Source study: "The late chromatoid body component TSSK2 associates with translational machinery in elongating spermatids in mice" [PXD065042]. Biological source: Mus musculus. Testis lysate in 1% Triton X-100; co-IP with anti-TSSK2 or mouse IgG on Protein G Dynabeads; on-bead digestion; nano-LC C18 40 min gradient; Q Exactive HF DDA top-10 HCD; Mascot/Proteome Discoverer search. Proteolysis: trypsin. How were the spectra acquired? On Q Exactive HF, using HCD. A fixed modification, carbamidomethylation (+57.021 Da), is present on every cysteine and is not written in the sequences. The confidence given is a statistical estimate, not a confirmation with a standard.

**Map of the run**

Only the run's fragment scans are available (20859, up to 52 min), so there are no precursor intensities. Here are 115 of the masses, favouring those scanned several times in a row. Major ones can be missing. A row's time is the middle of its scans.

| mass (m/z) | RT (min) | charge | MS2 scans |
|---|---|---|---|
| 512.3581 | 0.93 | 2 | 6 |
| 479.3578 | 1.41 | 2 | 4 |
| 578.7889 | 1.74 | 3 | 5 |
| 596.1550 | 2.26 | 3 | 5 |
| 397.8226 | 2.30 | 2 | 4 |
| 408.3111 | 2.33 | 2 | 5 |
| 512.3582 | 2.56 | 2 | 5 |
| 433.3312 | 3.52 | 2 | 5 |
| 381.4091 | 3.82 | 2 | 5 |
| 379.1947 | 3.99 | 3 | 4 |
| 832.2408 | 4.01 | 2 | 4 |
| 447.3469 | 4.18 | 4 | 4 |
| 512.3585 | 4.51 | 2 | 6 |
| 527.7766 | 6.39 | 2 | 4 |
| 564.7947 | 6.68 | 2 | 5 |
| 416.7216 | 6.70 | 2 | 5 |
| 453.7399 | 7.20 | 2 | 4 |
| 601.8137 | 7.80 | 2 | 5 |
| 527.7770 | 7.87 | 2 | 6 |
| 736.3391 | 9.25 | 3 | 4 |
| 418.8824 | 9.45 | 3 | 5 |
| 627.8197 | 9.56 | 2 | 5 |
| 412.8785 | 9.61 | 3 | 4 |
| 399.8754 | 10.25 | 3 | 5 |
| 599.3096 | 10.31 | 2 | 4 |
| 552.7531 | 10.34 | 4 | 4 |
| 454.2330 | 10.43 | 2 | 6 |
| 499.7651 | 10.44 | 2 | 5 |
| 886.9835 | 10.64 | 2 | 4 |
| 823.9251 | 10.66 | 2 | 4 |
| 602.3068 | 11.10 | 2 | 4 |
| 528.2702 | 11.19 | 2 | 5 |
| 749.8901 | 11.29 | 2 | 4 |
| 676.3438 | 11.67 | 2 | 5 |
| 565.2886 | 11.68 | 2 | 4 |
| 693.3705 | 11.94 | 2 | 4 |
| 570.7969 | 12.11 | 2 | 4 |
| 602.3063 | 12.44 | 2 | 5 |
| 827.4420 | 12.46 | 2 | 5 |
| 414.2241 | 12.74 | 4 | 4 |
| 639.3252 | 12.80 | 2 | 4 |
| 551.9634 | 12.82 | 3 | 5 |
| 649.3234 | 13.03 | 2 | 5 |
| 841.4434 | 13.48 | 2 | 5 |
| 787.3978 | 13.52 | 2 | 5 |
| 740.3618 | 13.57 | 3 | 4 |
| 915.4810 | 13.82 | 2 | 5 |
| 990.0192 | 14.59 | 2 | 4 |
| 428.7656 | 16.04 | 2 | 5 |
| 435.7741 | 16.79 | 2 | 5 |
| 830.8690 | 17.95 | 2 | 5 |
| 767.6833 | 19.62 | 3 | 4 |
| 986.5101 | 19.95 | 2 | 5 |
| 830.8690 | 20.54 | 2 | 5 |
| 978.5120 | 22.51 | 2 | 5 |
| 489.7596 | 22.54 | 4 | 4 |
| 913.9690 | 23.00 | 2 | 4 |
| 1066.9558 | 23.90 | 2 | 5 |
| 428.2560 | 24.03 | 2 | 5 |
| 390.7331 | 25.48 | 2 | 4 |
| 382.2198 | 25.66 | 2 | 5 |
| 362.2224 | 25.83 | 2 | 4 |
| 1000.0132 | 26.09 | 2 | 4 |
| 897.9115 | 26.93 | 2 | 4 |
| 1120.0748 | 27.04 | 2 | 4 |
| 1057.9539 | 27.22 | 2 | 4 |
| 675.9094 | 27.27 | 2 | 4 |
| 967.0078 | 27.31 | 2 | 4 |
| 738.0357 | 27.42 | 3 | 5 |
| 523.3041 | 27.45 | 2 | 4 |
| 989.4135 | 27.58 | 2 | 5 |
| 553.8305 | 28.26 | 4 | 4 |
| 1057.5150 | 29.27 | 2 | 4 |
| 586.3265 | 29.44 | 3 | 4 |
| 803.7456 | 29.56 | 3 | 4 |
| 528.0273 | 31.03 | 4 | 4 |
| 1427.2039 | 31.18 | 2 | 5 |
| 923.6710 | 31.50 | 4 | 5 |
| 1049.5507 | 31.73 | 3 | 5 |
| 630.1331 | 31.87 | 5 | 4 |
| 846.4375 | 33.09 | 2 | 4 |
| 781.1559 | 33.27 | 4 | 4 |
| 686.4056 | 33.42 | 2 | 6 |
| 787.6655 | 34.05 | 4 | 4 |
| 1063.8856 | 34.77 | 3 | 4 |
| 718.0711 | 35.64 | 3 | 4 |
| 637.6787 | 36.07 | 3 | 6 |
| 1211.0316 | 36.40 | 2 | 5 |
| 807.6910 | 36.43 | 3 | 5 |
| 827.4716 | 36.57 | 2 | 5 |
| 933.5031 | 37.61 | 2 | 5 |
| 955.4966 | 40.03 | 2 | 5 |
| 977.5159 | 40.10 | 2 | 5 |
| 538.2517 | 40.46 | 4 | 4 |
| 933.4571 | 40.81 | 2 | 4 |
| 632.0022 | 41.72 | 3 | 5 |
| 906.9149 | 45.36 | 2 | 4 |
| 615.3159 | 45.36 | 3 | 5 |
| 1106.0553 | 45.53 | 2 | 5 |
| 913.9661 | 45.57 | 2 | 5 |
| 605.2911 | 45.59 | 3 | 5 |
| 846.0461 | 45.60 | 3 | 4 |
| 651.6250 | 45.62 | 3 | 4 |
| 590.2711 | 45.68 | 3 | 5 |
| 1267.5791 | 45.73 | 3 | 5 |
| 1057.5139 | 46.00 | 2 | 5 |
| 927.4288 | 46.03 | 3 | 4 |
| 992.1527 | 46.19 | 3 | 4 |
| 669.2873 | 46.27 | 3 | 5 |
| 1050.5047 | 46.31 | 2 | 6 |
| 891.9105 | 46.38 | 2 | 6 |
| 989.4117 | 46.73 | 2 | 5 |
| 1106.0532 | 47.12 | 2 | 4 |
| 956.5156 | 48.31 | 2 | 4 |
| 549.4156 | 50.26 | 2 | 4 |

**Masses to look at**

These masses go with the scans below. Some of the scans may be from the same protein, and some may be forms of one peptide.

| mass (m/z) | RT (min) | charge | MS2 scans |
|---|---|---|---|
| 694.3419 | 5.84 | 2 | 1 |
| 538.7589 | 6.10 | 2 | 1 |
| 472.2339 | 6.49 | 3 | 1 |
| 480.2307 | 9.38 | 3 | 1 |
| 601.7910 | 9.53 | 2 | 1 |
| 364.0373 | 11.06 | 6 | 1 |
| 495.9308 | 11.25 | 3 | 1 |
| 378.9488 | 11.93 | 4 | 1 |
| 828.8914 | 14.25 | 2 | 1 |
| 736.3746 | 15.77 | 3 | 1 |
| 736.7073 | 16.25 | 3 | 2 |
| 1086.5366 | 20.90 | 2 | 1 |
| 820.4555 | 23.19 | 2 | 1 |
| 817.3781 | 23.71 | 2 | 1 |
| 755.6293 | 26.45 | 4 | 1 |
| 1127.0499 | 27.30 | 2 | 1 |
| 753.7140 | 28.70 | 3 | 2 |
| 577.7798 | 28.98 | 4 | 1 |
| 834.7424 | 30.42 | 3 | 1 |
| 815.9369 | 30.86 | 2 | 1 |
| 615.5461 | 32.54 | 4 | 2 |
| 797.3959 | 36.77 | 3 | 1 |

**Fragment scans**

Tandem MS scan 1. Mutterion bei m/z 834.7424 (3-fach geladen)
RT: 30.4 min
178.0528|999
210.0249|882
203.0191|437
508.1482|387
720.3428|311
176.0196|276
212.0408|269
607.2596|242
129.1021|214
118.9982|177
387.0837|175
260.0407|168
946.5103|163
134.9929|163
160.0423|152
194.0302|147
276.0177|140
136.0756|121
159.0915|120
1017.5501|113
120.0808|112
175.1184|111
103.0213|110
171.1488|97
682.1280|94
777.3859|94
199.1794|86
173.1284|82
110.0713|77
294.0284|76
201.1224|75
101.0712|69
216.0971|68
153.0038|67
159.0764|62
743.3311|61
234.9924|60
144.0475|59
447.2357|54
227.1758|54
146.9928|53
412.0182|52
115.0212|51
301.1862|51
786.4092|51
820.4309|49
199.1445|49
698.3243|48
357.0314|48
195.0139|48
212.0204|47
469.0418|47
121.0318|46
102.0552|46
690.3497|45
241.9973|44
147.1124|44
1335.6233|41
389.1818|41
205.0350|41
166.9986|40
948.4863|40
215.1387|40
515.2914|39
Suggested sequence: GIHNFESIDDATNAALLLCNTGR [good]
Protein: Erythroid differentiation-related factor 1 (Edrf1, Q6GQV7)
Peak labels:
y1: 175.1184
y5: 607.2596
y6: 720.3428
y8: 946.5103
y9: 1017.5501
b6: 698.3243
b14(2+): 743.3311
imm. E: 102.0552
imm. H: 110.0713
imm. F: 120.0808

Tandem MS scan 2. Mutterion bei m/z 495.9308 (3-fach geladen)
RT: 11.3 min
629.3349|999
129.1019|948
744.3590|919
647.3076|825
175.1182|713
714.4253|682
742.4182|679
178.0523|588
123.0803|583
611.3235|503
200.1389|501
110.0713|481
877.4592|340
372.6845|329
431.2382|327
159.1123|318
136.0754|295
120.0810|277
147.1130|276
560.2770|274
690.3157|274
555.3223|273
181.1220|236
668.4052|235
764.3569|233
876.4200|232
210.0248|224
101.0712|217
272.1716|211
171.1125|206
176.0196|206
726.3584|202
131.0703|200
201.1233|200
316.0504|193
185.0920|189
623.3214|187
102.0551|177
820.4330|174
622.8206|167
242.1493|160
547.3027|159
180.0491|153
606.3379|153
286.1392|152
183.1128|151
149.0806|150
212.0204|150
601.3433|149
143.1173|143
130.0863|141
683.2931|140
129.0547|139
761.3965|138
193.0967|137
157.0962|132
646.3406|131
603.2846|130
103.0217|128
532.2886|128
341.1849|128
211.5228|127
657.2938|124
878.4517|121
Suggested sequence: RLQGSSLPSEAANR [good]
Protein: Trafficking protein particle complex subunit 9 (Trappc9, Q3U0M1)
Peak labels:
y1: 175.1182
y4: 431.2382
y5: 560.2770
y6: 647.3076
y7: 744.3590
y7(2+): 372.6845
b6: 629.3349
b7: 742.4182
b6-H2O: 611.3235
a6: 601.3433
a7: 714.4253
imm. Q: 101.0712
imm. E: 102.0551

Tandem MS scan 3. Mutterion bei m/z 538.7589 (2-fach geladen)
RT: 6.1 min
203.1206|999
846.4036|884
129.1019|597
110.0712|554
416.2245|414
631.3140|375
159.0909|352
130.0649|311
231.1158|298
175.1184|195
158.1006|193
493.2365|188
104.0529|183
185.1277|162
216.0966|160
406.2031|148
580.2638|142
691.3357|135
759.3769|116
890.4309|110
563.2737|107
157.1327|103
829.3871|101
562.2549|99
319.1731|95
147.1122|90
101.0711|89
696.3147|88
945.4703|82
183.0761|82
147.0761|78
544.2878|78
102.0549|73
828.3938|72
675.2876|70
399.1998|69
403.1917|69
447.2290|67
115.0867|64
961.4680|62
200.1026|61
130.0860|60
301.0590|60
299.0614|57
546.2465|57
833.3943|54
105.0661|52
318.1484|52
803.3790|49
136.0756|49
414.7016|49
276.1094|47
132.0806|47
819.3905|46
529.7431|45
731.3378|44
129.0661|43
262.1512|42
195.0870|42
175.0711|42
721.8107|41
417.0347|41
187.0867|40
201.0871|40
Suggested sequence: MVSQSQPGSR [firm]
Protein: CLIP-associating protein 2 (Clasp2, Q8BRT1)
Peak labels:
y1: 175.1184
y2: 262.1512
y3: 319.1731
y4: 416.2245
y5: 544.2878
y6: 631.3140
y7: 759.3769
y8: 846.4036
y9: 945.4703
b2: 231.1158
b3: 318.1484
y4-NH3: 399.1998
y8-H2O: 828.3938
y8-NH3: 829.3871
y8-H2O(2+): 414.7016
a2: 203.1206
int SQ: 216.0966
imm. Q: 101.0711
imm. M: 104.0529

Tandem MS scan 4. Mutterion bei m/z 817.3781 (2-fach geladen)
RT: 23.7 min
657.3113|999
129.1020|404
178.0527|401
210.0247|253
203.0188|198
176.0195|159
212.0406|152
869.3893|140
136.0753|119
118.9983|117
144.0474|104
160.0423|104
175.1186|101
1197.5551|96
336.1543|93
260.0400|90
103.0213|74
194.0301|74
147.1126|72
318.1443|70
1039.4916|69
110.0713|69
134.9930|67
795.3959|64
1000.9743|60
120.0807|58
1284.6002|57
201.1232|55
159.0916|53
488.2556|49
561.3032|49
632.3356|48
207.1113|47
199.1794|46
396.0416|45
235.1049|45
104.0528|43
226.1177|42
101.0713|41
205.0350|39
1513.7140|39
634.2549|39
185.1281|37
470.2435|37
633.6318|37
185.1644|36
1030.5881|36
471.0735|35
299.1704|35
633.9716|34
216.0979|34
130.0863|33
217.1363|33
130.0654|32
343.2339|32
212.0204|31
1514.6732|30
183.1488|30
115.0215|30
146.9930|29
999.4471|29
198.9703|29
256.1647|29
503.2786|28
Suggested sequence: SFTMQGLPDPPCQR [good]
Protein: Kinesin-like protein KIF17 (Kif17, Q99PW8)
Peak labels:
y1: 175.1186
y5: 657.3113
y7: 869.3893
y9: 1039.4916
b2: 235.1049
b3: 336.1543
b3-H2O: 318.1443
b6-H2O: 634.2549
a2: 207.1113
int QGL: 299.1704
imm. Q: 101.0713
imm. M: 104.0528
imm. F: 120.0807

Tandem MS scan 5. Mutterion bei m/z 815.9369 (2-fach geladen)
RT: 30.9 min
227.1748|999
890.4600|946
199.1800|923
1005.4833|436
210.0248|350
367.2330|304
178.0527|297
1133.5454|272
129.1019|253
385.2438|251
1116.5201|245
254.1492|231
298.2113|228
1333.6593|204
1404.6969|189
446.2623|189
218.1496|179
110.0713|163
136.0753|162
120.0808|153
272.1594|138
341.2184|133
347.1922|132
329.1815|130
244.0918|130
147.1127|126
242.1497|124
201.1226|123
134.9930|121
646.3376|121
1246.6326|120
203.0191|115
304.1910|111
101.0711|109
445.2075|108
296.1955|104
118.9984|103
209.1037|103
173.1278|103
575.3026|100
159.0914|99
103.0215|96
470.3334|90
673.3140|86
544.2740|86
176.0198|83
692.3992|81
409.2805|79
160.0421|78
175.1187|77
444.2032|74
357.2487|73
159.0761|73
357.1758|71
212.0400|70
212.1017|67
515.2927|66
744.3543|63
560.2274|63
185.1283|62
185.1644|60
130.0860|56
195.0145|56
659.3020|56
Suggested sequence: ILASLQDPFAEVEAK [firm]
Protein: Kinesin-like protein KIF17 (Kif17, Q99PW8)
Peak labels:
y1: 147.1127
y2: 218.1496
y3: 347.1922
y4: 446.2623
y5: 575.3026
y6: 646.3376
y8: 890.4600
y9: 1005.4833
y10: 1133.5454
y11: 1246.6326
y12: 1333.6593
y13: 1404.6969
b2: 227.1748
b3: 298.2113
b4: 385.2438
y1-H2O: 129.1019
y1-NH3: 130.0860
y2-NH3: 201.1226
y3-H2O: 329.1815
y10-NH3: 1116.5201
b4-H2O: 367.2330
a2: 199.1800
a4: 357.2487
int AS: 159.0761
int LA: 185.1283
int LQ: 242.1497
int QD: 244.0918
int LAS-H2O: 254.1492
int LAS: 272.1594
int LQD: 357.1758
int PFAE: 445.2075
int PFAEV: 544.2740
int PFAEVE: 673.3140
imm. Q: 101.0711
imm. F: 120.0808

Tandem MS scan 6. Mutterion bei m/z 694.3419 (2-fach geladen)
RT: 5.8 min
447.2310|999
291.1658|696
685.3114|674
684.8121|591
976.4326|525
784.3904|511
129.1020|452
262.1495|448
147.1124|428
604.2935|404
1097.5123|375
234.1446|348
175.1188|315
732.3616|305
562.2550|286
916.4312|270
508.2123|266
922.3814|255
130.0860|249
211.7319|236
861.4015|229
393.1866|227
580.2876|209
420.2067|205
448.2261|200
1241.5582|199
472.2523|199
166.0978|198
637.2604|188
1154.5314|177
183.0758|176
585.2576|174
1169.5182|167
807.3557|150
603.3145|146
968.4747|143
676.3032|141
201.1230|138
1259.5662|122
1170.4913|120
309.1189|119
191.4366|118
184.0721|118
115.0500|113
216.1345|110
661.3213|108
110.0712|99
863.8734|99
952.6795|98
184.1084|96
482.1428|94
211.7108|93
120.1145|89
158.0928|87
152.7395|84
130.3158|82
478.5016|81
Suggested sequence: VESRPTNPSEGSK [firm]
Protein: Trafficking protein particle complex subunit 9 (Trappc9, Q3U0M1)
Peak labels:
y1: 147.1124
y2: 234.1446
y3: 291.1658
y4: 420.2067
y6: 604.2935
y9: 916.4312
y11(2+): 580.2876
b4: 472.2523
b7: 784.3904
b9: 968.4747
b10: 1097.5123
b11: 1154.5314
b12: 1241.5582
y1-H2O: 129.1020
y1-NH3: 130.0860
y2-H2O: 216.1345
a2: 201.1230

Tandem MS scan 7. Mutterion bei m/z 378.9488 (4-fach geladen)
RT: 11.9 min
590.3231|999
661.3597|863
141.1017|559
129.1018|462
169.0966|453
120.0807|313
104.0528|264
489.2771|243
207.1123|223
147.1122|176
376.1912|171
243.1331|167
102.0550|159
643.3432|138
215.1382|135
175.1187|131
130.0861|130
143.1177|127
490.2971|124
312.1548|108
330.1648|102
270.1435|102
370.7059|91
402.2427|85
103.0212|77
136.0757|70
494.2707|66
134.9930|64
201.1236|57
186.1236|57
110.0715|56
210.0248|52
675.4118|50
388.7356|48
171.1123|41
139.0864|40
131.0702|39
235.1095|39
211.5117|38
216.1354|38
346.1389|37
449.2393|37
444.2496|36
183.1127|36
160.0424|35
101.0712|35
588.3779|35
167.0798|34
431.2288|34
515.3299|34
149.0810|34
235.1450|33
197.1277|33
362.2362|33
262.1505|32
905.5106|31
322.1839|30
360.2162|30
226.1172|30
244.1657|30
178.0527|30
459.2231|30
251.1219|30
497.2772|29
Suggested sequence: LESFMETGKGASKK [firm]
Protein: Interferon-inducible double-stranded RNA-dependent protein kinase activator A (Prkra, Q9WTX2)
Peak labels:
y1: 147.1122
y3: 362.2362
y5: 490.2971
y7: 675.4118
y8(2+): 388.7356
y9: 905.5106
b2: 243.1331
b3: 330.1648
y1-H2O: 129.1018
y1-NH3: 130.0861
y9-H2O(2+): 444.2496
b3-H2O: 312.1548
b4-H2O: 459.2231
a2: 215.1382
imm. E: 102.0550
imm. M: 104.0528
imm. F: 120.0807

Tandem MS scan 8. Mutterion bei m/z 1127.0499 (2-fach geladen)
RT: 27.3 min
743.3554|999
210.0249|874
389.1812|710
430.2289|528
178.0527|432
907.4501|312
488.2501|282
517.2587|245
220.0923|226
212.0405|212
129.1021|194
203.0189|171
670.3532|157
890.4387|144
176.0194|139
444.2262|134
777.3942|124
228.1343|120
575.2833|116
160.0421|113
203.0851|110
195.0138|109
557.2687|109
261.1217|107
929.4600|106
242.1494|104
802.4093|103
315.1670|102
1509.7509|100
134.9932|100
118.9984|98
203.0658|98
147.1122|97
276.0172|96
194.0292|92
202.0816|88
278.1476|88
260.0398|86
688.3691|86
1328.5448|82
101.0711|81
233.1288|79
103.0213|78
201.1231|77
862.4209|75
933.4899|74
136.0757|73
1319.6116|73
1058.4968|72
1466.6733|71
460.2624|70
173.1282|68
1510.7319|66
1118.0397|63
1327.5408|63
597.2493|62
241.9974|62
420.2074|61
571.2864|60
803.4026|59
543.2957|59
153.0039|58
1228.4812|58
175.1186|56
Suggested sequence: MAIQVDKFNFESVPESPGEK as its M+1 isotope [firm]
Protein: Trafficking protein particle complex subunit 9 (Trappc9, Q3U0M1)
Peak labels:
y1: 147.1122
y4: 430.2289
y5: 517.2587
y7: 743.3554
y9: 929.4600
y10: 1058.4968
y12: 1319.6116
y13: 1466.6733
b2: 203.0851
b4: 444.2262
b5: 543.2957
b8: 933.4899
b13: 1509.7509
y1-H2O: 129.1021
y3-H2O: 315.1670
precursor-NH3(2+): 1118.0397
int PESPGE: 597.2493
imm. Q: 101.0711

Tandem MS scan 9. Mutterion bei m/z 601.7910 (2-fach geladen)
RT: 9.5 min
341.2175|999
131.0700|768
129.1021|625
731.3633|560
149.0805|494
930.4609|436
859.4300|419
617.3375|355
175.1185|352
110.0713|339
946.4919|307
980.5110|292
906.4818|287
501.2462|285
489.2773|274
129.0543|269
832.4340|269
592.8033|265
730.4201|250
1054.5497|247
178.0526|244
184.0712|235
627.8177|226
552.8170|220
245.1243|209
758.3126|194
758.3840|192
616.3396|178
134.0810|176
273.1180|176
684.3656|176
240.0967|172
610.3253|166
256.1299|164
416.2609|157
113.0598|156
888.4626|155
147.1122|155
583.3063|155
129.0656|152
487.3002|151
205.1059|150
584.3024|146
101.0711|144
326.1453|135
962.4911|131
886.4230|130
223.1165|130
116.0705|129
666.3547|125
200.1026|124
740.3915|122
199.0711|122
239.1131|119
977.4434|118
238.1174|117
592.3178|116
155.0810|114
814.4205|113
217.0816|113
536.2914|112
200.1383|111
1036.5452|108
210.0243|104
Suggested sequence: GSGAAQDEAGLAR [firm]
Protein: Protein NEDD1 (Nedd1, P33215)
Peak labels:
y1: 175.1185
y4: 416.2609
y5: 487.3002
y6: 616.3396
y7: 731.3633
y8: 859.4300
y9: 930.4609
y10(2+): 501.2462
b4: 273.1180
b3-H2O: 184.0712
b5-H2O: 326.1453
a4: 245.1243
int GAA: 200.1026
imm. Q: 101.0711

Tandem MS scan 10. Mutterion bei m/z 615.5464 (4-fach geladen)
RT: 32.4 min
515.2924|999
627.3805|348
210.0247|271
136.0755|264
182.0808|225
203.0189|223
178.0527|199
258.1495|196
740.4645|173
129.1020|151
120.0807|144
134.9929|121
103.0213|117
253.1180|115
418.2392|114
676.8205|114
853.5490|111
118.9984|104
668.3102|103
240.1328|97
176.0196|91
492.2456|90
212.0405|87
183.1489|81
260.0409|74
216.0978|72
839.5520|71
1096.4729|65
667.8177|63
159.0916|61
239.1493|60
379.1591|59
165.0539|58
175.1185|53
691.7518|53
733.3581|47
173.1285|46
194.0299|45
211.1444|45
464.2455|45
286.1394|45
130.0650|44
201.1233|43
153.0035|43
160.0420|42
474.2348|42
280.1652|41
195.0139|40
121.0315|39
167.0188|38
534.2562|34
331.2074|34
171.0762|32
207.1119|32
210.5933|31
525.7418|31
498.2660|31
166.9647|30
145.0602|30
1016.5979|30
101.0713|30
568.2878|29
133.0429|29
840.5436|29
Suggested sequence: unknown

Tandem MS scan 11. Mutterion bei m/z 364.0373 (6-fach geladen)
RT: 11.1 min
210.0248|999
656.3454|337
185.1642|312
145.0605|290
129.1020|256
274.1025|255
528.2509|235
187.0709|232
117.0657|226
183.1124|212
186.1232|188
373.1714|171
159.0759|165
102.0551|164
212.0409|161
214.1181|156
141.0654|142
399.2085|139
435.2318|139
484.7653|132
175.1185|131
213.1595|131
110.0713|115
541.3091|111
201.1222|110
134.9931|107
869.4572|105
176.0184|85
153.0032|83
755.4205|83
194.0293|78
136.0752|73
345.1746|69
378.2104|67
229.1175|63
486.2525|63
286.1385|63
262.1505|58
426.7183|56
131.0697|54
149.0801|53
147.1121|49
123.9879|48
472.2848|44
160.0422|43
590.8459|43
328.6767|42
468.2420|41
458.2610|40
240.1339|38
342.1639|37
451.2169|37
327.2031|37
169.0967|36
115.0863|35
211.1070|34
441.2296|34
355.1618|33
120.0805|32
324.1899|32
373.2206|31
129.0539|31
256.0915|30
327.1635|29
Suggested sequence: AVDQNKVLQFAQQIRQHR [good]
Protein: Myogenesis-regulating glycosidase (Myorg, Q69ZQ1)
Peak labels:
y1: 175.1185
b3: 286.1385
b5: 528.2509
b6: 656.3454
b6(2+): 328.6767
b7: 755.4205
b7(2+): 378.2104
imm. H: 110.0713
imm. F: 120.0805

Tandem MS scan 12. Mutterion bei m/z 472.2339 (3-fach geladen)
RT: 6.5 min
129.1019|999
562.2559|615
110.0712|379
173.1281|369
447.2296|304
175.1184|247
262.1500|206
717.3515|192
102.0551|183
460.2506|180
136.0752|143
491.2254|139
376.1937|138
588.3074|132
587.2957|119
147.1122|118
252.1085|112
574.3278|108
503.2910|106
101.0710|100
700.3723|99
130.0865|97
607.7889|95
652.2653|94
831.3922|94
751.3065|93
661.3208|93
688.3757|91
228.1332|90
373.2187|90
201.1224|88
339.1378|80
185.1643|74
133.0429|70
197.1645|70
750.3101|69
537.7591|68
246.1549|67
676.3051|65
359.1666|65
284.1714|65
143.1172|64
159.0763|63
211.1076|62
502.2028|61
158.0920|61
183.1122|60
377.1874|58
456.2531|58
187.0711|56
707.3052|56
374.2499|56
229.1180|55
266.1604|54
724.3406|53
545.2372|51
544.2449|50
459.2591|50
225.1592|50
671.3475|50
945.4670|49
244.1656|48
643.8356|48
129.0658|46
Suggested sequence: TVKICHGQPCSK [good]
Protein: Hypothetical LOC69357 (1700003E24Rik, Q8C1R9)
Peak labels:
y1: 147.1122
y4: 491.2254
y6: 676.3051
y10(2+): 607.7889
b2: 201.1224
y1-H2O: 129.1019
y1-NH3: 130.0865
b2-H2O: 183.1122
a2: 173.1281
imm. Q: 101.0710
imm. H: 110.0712
imm. C(cam): 133.0429

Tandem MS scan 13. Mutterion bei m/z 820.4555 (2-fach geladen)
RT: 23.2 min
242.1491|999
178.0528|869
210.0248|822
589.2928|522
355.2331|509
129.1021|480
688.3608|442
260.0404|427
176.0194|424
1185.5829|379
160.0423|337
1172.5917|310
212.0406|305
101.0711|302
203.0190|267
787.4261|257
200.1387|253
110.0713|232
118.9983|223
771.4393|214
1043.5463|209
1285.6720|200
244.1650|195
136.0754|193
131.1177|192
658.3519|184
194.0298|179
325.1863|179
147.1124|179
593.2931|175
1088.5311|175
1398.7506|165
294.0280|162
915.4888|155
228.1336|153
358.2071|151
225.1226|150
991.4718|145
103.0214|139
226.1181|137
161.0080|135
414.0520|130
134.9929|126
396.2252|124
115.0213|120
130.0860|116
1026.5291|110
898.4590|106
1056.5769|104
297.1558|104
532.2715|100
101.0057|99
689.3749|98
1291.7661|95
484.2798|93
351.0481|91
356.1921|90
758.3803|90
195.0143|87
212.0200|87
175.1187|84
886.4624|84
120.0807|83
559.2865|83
Suggested sequence: LQLLEQQVVGGEQAK [firm]
Protein: Kinesin-like protein KIF17 (Kif17, Q99PW8)
Peak labels:
y1: 147.1124
y5: 532.2715
y6: 589.2928
y7: 688.3608
y8: 787.4261
y9: 915.4888
y10: 1043.5463
y11: 1172.5917
y12: 1285.6720
y13: 1398.7506
b2: 242.1491
b3: 355.2331
y1-H2O: 129.1021
y1-NH3: 130.0860
y2-H2O: 200.1387
y9-NH3: 898.4590
b2-NH3: 225.1226
int QQV: 356.1921
imm. Q: 101.0711

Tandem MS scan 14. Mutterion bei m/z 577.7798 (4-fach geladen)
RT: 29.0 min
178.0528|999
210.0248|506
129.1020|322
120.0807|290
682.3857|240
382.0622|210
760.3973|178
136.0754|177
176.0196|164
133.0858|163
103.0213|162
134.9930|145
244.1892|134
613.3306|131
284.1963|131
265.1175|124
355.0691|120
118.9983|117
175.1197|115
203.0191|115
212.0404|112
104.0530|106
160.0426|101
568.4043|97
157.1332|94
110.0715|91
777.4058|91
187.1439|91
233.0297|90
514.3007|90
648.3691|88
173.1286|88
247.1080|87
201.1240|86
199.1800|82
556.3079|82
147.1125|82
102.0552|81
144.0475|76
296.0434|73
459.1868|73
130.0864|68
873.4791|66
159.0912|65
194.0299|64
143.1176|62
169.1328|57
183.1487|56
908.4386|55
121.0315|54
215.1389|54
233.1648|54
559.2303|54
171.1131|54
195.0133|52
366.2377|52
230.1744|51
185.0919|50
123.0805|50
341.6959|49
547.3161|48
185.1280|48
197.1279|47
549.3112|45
Suggested sequence: EYTTICRLESFMETGKGASK [good]
Protein: Interferon-inducible double-stranded RNA-dependent protein kinase activator A (Prkra, Q9WTX2)
Peak labels:
y1: 147.1125
y6: 547.3161
y7: 648.3691
y8: 777.4058
y9: 908.4386
y1-H2O: 129.1020
y1-NH3: 130.0864
a1: 102.0552
a2: 265.1175
imm. M: 104.0530
imm. F: 120.0807
imm. Y: 136.0754

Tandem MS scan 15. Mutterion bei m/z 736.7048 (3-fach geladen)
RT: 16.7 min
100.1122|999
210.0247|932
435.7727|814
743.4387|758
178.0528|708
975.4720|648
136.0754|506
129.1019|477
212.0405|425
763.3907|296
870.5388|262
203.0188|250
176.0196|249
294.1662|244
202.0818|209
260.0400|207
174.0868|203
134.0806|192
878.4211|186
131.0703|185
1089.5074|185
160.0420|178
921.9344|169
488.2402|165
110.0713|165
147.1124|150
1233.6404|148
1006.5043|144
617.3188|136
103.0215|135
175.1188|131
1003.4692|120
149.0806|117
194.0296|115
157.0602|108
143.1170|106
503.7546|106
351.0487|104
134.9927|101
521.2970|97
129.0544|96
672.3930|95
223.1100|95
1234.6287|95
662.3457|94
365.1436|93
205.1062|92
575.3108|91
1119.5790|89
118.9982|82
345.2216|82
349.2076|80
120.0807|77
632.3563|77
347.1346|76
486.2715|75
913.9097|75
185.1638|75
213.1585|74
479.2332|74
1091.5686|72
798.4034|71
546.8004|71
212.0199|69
Suggested sequence: HRPGALTTN(deam)GINPDTSTEIGR [good]
Protein: a variant or close relative of Trafficking protein particle complex subunit 9 (Trappc9, Q3U0M1)
Peak labels:
y1: 175.1188
y3: 345.2216
y5: 575.3108
y6: 662.3457
y7: 763.3907
y8: 878.4211
y9: 975.4720
y9(2+): 488.2402
y10: 1089.5074
b2: 294.1662
b6: 632.3563
b10: 1006.5043
b10(2+): 503.7546
b11: 1119.5790
b12: 1233.6404
b12(2+): 617.3188
y9-H2O(2+): 479.2332
imm. H: 110.0713

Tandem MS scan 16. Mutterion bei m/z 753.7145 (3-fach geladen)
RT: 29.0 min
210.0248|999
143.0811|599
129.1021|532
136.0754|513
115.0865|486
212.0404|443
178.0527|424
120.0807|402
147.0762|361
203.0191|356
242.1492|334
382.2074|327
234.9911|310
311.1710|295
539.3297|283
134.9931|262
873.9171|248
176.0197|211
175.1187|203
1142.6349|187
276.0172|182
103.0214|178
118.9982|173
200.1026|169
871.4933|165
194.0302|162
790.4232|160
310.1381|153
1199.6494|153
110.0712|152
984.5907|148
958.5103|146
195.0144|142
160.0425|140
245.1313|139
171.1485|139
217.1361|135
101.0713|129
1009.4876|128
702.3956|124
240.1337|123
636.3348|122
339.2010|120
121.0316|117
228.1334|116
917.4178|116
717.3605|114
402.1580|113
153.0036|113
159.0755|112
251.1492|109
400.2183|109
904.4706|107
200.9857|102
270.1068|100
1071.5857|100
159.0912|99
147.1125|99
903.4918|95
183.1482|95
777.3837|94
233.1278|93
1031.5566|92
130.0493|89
Suggested sequence: unknown

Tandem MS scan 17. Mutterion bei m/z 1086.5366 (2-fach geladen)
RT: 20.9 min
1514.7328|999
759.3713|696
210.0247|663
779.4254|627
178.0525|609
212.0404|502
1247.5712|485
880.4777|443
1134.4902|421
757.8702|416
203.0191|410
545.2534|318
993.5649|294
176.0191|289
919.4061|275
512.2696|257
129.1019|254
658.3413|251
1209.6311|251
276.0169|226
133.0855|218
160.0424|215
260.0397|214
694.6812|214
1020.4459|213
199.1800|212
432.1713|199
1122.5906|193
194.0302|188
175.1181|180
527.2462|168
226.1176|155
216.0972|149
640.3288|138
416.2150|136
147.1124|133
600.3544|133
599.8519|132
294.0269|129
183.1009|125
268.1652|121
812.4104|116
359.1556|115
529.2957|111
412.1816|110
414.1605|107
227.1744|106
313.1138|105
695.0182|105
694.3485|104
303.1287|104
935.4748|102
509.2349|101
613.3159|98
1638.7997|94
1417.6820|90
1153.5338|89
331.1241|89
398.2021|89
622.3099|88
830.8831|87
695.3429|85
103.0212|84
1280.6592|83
Suggested sequence: LISSGAEPGILNTCPSSNQAR [firm]
Protein: Protein NEDD1 (Nedd1, P33215)
Peak labels:
y1: 175.1181
y7: 759.3713
y8: 919.4061
y9: 1020.4459
y10: 1134.4902
y11: 1247.5712
y13: 1417.6820
y14: 1514.7328
y14(2+): 757.8702
b2: 227.1744
b6: 529.2957
b7: 658.3413
b9: 812.4104
b7-H2O: 640.3288
a2: 199.1800
int SGA: 216.0972
int PGI: 268.1652
int SSGA: 303.1287

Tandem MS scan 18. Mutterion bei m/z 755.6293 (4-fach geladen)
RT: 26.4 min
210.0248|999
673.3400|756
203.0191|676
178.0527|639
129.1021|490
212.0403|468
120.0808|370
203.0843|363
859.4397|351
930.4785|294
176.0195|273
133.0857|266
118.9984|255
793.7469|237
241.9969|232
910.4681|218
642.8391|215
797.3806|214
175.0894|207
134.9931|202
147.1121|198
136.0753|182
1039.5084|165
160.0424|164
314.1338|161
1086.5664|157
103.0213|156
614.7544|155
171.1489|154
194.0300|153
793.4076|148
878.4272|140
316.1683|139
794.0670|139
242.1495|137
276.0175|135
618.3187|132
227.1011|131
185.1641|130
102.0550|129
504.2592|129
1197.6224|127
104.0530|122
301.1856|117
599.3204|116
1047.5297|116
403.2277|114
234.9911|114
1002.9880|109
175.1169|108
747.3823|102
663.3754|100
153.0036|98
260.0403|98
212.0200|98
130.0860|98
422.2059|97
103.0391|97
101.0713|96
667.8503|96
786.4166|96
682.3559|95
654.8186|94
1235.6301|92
Suggested sequence: MAIQVDKFNFESVPESPGEKGHFANLK [good]
Protein: Trafficking protein particle complex subunit 9 (Trappc9, Q3U0M1)
Peak labels:
y1: 147.1121
y11: 1197.6224
y11(2+): 599.3204
y12(2+): 642.8391
y14(3+): 504.2592
y23(3+): 859.4397
b2: 203.0843
b3: 316.1683
b7: 786.4166
b9: 1047.5297
y1-H2O: 129.1021
y1-NH3: 130.0860
a2: 175.0894
int PES: 314.1338
imm. Q: 101.0713
imm. E: 102.0550
imm. M: 104.0530
imm. F: 120.0808
Probably mixed in: GRPAPLQDETLGVASVPSQWR, 3+, precursor 755.40. Ions: y1 175.1169, y5 673.3400, y8 930.4785, y10 1086.5664, b12 1235.6301

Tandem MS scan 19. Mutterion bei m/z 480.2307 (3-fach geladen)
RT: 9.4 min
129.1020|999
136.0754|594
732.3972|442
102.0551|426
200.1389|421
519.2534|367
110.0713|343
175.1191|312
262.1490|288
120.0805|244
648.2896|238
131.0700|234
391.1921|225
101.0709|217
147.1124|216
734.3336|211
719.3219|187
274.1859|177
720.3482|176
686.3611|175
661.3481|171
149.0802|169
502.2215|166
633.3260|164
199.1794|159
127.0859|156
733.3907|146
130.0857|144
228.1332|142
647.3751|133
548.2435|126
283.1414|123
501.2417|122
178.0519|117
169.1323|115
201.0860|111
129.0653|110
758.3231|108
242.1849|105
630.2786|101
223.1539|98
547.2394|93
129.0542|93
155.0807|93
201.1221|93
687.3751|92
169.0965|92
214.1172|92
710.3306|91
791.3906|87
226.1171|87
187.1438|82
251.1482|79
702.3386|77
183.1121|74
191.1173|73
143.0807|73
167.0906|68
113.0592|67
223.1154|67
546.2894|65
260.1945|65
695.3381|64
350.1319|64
Suggested sequence: LKADYEAEQESR [firm]
Protein: Kinesin-like protein KIF17 (Kif17, Q99PW8)
Peak labels:
y1: 175.1191
y2: 262.1490
y3: 391.1921
y4: 519.2534
y5: 648.2896
y6: 719.3219
b2: 242.1849
b6: 720.3482
b7: 791.3906
y4-H2O: 501.2417
y4-NH3: 502.2215
y5-H2O: 630.2786
b6-H2O: 702.3386
int ADY: 350.1319
imm. Q: 101.0709
imm. E: 102.0551
imm. Y: 136.0754

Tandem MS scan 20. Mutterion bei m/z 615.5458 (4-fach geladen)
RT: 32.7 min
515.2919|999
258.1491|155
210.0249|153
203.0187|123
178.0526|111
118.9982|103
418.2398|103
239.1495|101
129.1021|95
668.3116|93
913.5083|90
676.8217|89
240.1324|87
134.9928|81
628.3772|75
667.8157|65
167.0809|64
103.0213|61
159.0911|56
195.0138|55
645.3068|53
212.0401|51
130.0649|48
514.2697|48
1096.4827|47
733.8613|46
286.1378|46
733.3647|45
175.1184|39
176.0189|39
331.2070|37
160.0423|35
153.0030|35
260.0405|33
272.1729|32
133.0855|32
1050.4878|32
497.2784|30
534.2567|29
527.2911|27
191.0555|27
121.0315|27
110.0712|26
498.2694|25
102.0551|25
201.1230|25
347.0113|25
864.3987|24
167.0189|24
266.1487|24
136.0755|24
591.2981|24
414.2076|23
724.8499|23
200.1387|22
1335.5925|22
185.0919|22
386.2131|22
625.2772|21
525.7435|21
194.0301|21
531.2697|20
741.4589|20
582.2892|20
Suggested sequence: unassigned

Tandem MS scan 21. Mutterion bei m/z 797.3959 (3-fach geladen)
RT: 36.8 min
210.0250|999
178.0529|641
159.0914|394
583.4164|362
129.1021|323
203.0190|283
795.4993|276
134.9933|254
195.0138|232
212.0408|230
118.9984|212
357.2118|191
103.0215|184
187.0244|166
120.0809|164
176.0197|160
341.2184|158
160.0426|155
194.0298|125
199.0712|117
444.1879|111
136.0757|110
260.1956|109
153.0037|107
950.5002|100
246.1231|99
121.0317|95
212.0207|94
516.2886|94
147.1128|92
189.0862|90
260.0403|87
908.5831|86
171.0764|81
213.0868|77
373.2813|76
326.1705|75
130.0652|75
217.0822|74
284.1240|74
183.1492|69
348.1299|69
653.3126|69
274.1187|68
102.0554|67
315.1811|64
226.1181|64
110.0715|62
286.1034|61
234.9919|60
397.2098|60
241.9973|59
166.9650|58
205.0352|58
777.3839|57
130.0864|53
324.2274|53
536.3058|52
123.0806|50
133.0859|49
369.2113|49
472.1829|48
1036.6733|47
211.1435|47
Suggested sequence: ESSWDEDNGFWKIPDPIILK as its M+1 isotope [good]
Protein: Kinesin-like protein KIF17 (Kif17, Q99PW8)
Peak labels:
y1: 147.1128
y2: 260.1956
y3: 373.2813
y5: 583.4164
y7: 795.4993
y8: 908.5831
y9: 1036.6733
y16(2+): 950.5002
b2: 217.0822
y1-H2O: 129.1021
y1-NH3: 130.0864
b2-H2O: 199.0712
b3-H2O: 286.1034
b4-H2O: 472.1829
a1: 102.0554
a2: 189.0862
int PII: 324.2274
int IPD: 326.1705
int PDPII: 536.3058
imm. F: 120.0809
imm. W: 159.0914

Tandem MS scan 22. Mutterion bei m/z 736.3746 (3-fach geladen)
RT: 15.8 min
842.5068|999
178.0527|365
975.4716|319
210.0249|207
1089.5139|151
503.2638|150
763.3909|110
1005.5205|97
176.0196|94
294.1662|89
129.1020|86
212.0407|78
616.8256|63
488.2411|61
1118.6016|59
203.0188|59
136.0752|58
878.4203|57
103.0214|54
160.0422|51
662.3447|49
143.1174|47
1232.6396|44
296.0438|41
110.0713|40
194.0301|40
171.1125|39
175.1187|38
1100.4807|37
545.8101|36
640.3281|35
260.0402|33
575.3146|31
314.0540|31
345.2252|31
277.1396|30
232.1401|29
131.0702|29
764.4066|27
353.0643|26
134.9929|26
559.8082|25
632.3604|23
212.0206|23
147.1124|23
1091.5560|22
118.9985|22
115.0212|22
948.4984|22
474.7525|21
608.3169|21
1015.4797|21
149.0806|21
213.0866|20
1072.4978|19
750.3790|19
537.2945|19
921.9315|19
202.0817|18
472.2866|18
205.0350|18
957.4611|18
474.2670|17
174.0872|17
Compared with scan 15, the neutral mass is about 0.99 Da lighter. Shared peaks include that scan's y3, y5, y6, y7, y8, y9, y9(2+) and y10. Shifted by that mass, divided by the ion's charge: that scan's b10 to 1005.5205, b10(2+) to 503.2638, b11 to 1118.6016, b12 to 1232.6396, b12(2+) to 616.8256.
Suggested sequence: HRPGALTTNGINPDTSTEIGR [firm]
Protein: a variant or close relative of Trafficking protein particle complex subunit 9 (Trappc9, Q3U0M1)
Peak labels:
y1: 175.1187
y2: 232.1401
y3: 345.2252
y4: 474.2670
y5: 575.3146
y6: 662.3447
y7: 763.3909
y8: 878.4203
y9: 975.4716
y9(2+): 488.2411
y10: 1089.5139
b2: 294.1662
b6: 632.3604
b9: 948.4984
b9(2+): 474.7525
b10: 1005.5205
b10(2+): 503.2638
b11: 1118.6016
b11(2+): 559.8082
b12: 1232.6396
b12(2+): 616.8256
y9-H2O: 957.4611
b2-NH3: 277.1396
b12-NH3(2+): 608.3169
imm. H: 110.0713

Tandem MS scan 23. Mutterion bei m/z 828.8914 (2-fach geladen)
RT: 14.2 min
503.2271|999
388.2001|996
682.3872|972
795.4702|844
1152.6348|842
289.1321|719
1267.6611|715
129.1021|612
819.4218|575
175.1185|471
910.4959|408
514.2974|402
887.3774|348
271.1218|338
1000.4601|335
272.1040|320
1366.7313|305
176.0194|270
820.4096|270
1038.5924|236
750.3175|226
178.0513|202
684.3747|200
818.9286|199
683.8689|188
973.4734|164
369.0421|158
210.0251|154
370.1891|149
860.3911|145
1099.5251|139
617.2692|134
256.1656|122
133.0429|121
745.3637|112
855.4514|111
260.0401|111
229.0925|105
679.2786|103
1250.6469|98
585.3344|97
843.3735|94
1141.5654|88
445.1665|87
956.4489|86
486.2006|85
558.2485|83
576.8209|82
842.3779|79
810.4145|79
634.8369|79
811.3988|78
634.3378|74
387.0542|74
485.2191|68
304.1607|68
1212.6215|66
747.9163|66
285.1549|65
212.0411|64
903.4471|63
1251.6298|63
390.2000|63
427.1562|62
Suggested sequence: NNSELVLHASECQR [good]
Protein: Trafficking protein particle complex subunit 9 (Trappc9, Q3U0M1)
Peak labels:
y1: 175.1185
y5: 679.2786
y6: 750.3175
y7: 887.3774
y8: 1000.4601
y9: 1099.5251
y10: 1212.6215
b2: 229.0925
b4: 445.1665
b5: 558.2485
b4-H2O: 427.1562
imm. C(cam): 133.0429

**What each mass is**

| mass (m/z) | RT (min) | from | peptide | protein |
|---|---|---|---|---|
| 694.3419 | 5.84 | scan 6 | VESRPTNPSEGSK | Trappc9 |
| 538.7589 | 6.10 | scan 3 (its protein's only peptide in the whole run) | MVSQSQPGSR | Clasp2 (rests on one peptide) |
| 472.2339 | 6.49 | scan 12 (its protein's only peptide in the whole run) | TVKICHGQPCSK | Hypothetical LOC69357 (Q8C1R9) (rests on one peptide) |
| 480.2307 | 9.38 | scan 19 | LKADYEAEQESR | Kif17 |
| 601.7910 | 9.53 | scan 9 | GSGAAQDEAGLAR | Nedd1 |
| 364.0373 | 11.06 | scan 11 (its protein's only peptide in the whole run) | AVDQNKVLQFAQQIRQHR | Myorg (rests on one peptide) |
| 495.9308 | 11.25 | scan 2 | RLQGSSLPSEAANR | Trappc9 |
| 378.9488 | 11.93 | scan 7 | LESFMETGKGASKK | Prkra |
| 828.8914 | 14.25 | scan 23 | NNSELVLHASECQR | Trappc9 |
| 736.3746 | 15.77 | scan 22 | HRPGALTTNGINPDTSTEIGR | a variant or close relative of Trappc9 |
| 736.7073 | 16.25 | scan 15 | HRPGALTTN(deam)GINPDTSTEIGR | a variant or close relative of Trappc9 |
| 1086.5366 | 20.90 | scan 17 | LISSGAEPGILNTCPSSNQAR | Nedd1 |
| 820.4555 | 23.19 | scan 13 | LQLLEQQVVGGEQAK | Kif17 |
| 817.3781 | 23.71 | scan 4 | SFTMQGLPDPPCQR | Kif17 |
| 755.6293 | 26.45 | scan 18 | MAIQVDKFNFESVPESPGEKGHFANLK | Trappc9 |
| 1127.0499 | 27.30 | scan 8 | MAIQVDKFNFESVPESPGEK as its M+1 isotope | Trappc9 |
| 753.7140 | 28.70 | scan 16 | unknown | - |
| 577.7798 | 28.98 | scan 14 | EYTTICRLESFMETGKGASK | Prkra |
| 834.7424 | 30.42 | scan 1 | GIHNFESIDDATNAALLLCNTGR | Edrf1 |
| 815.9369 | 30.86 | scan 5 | ILASLQDPFAEVEAK | Kif17 |
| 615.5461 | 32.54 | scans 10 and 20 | unknown | - |
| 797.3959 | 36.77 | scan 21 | ESSWDEDNGFWKIPDPIILK as its M+1 isotope | Kif17 |

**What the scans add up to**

- Scans 2, 6, 8, 15, 18, 22 and 23: 6 peptides of Trafficking protein particle complex subunit 9 (Trappc9, Q3U0M1) or of its close relatives.
- Scans 4, 5, 13, 19 and 21: 5 peptides of Kinesin-like protein KIF17 (Kif17, Q99PW8). These scans cover residues 98-111, 420-431, 610-624, 754-768 and 892-911 of its 1038 residues.
- Scans 7 and 14: 2 peptides of Interferon-inducible double-stranded RNA-dependent protein kinase activator A (Prkra, Q9WTX2). These scans cover residues 158-178 of its 313 residues.
- Scans 9 and 17: 2 peptides of Protein NEDD1 (Nedd1, P33215). These scans cover residues 364-376 and 503-523 of its 660 residues.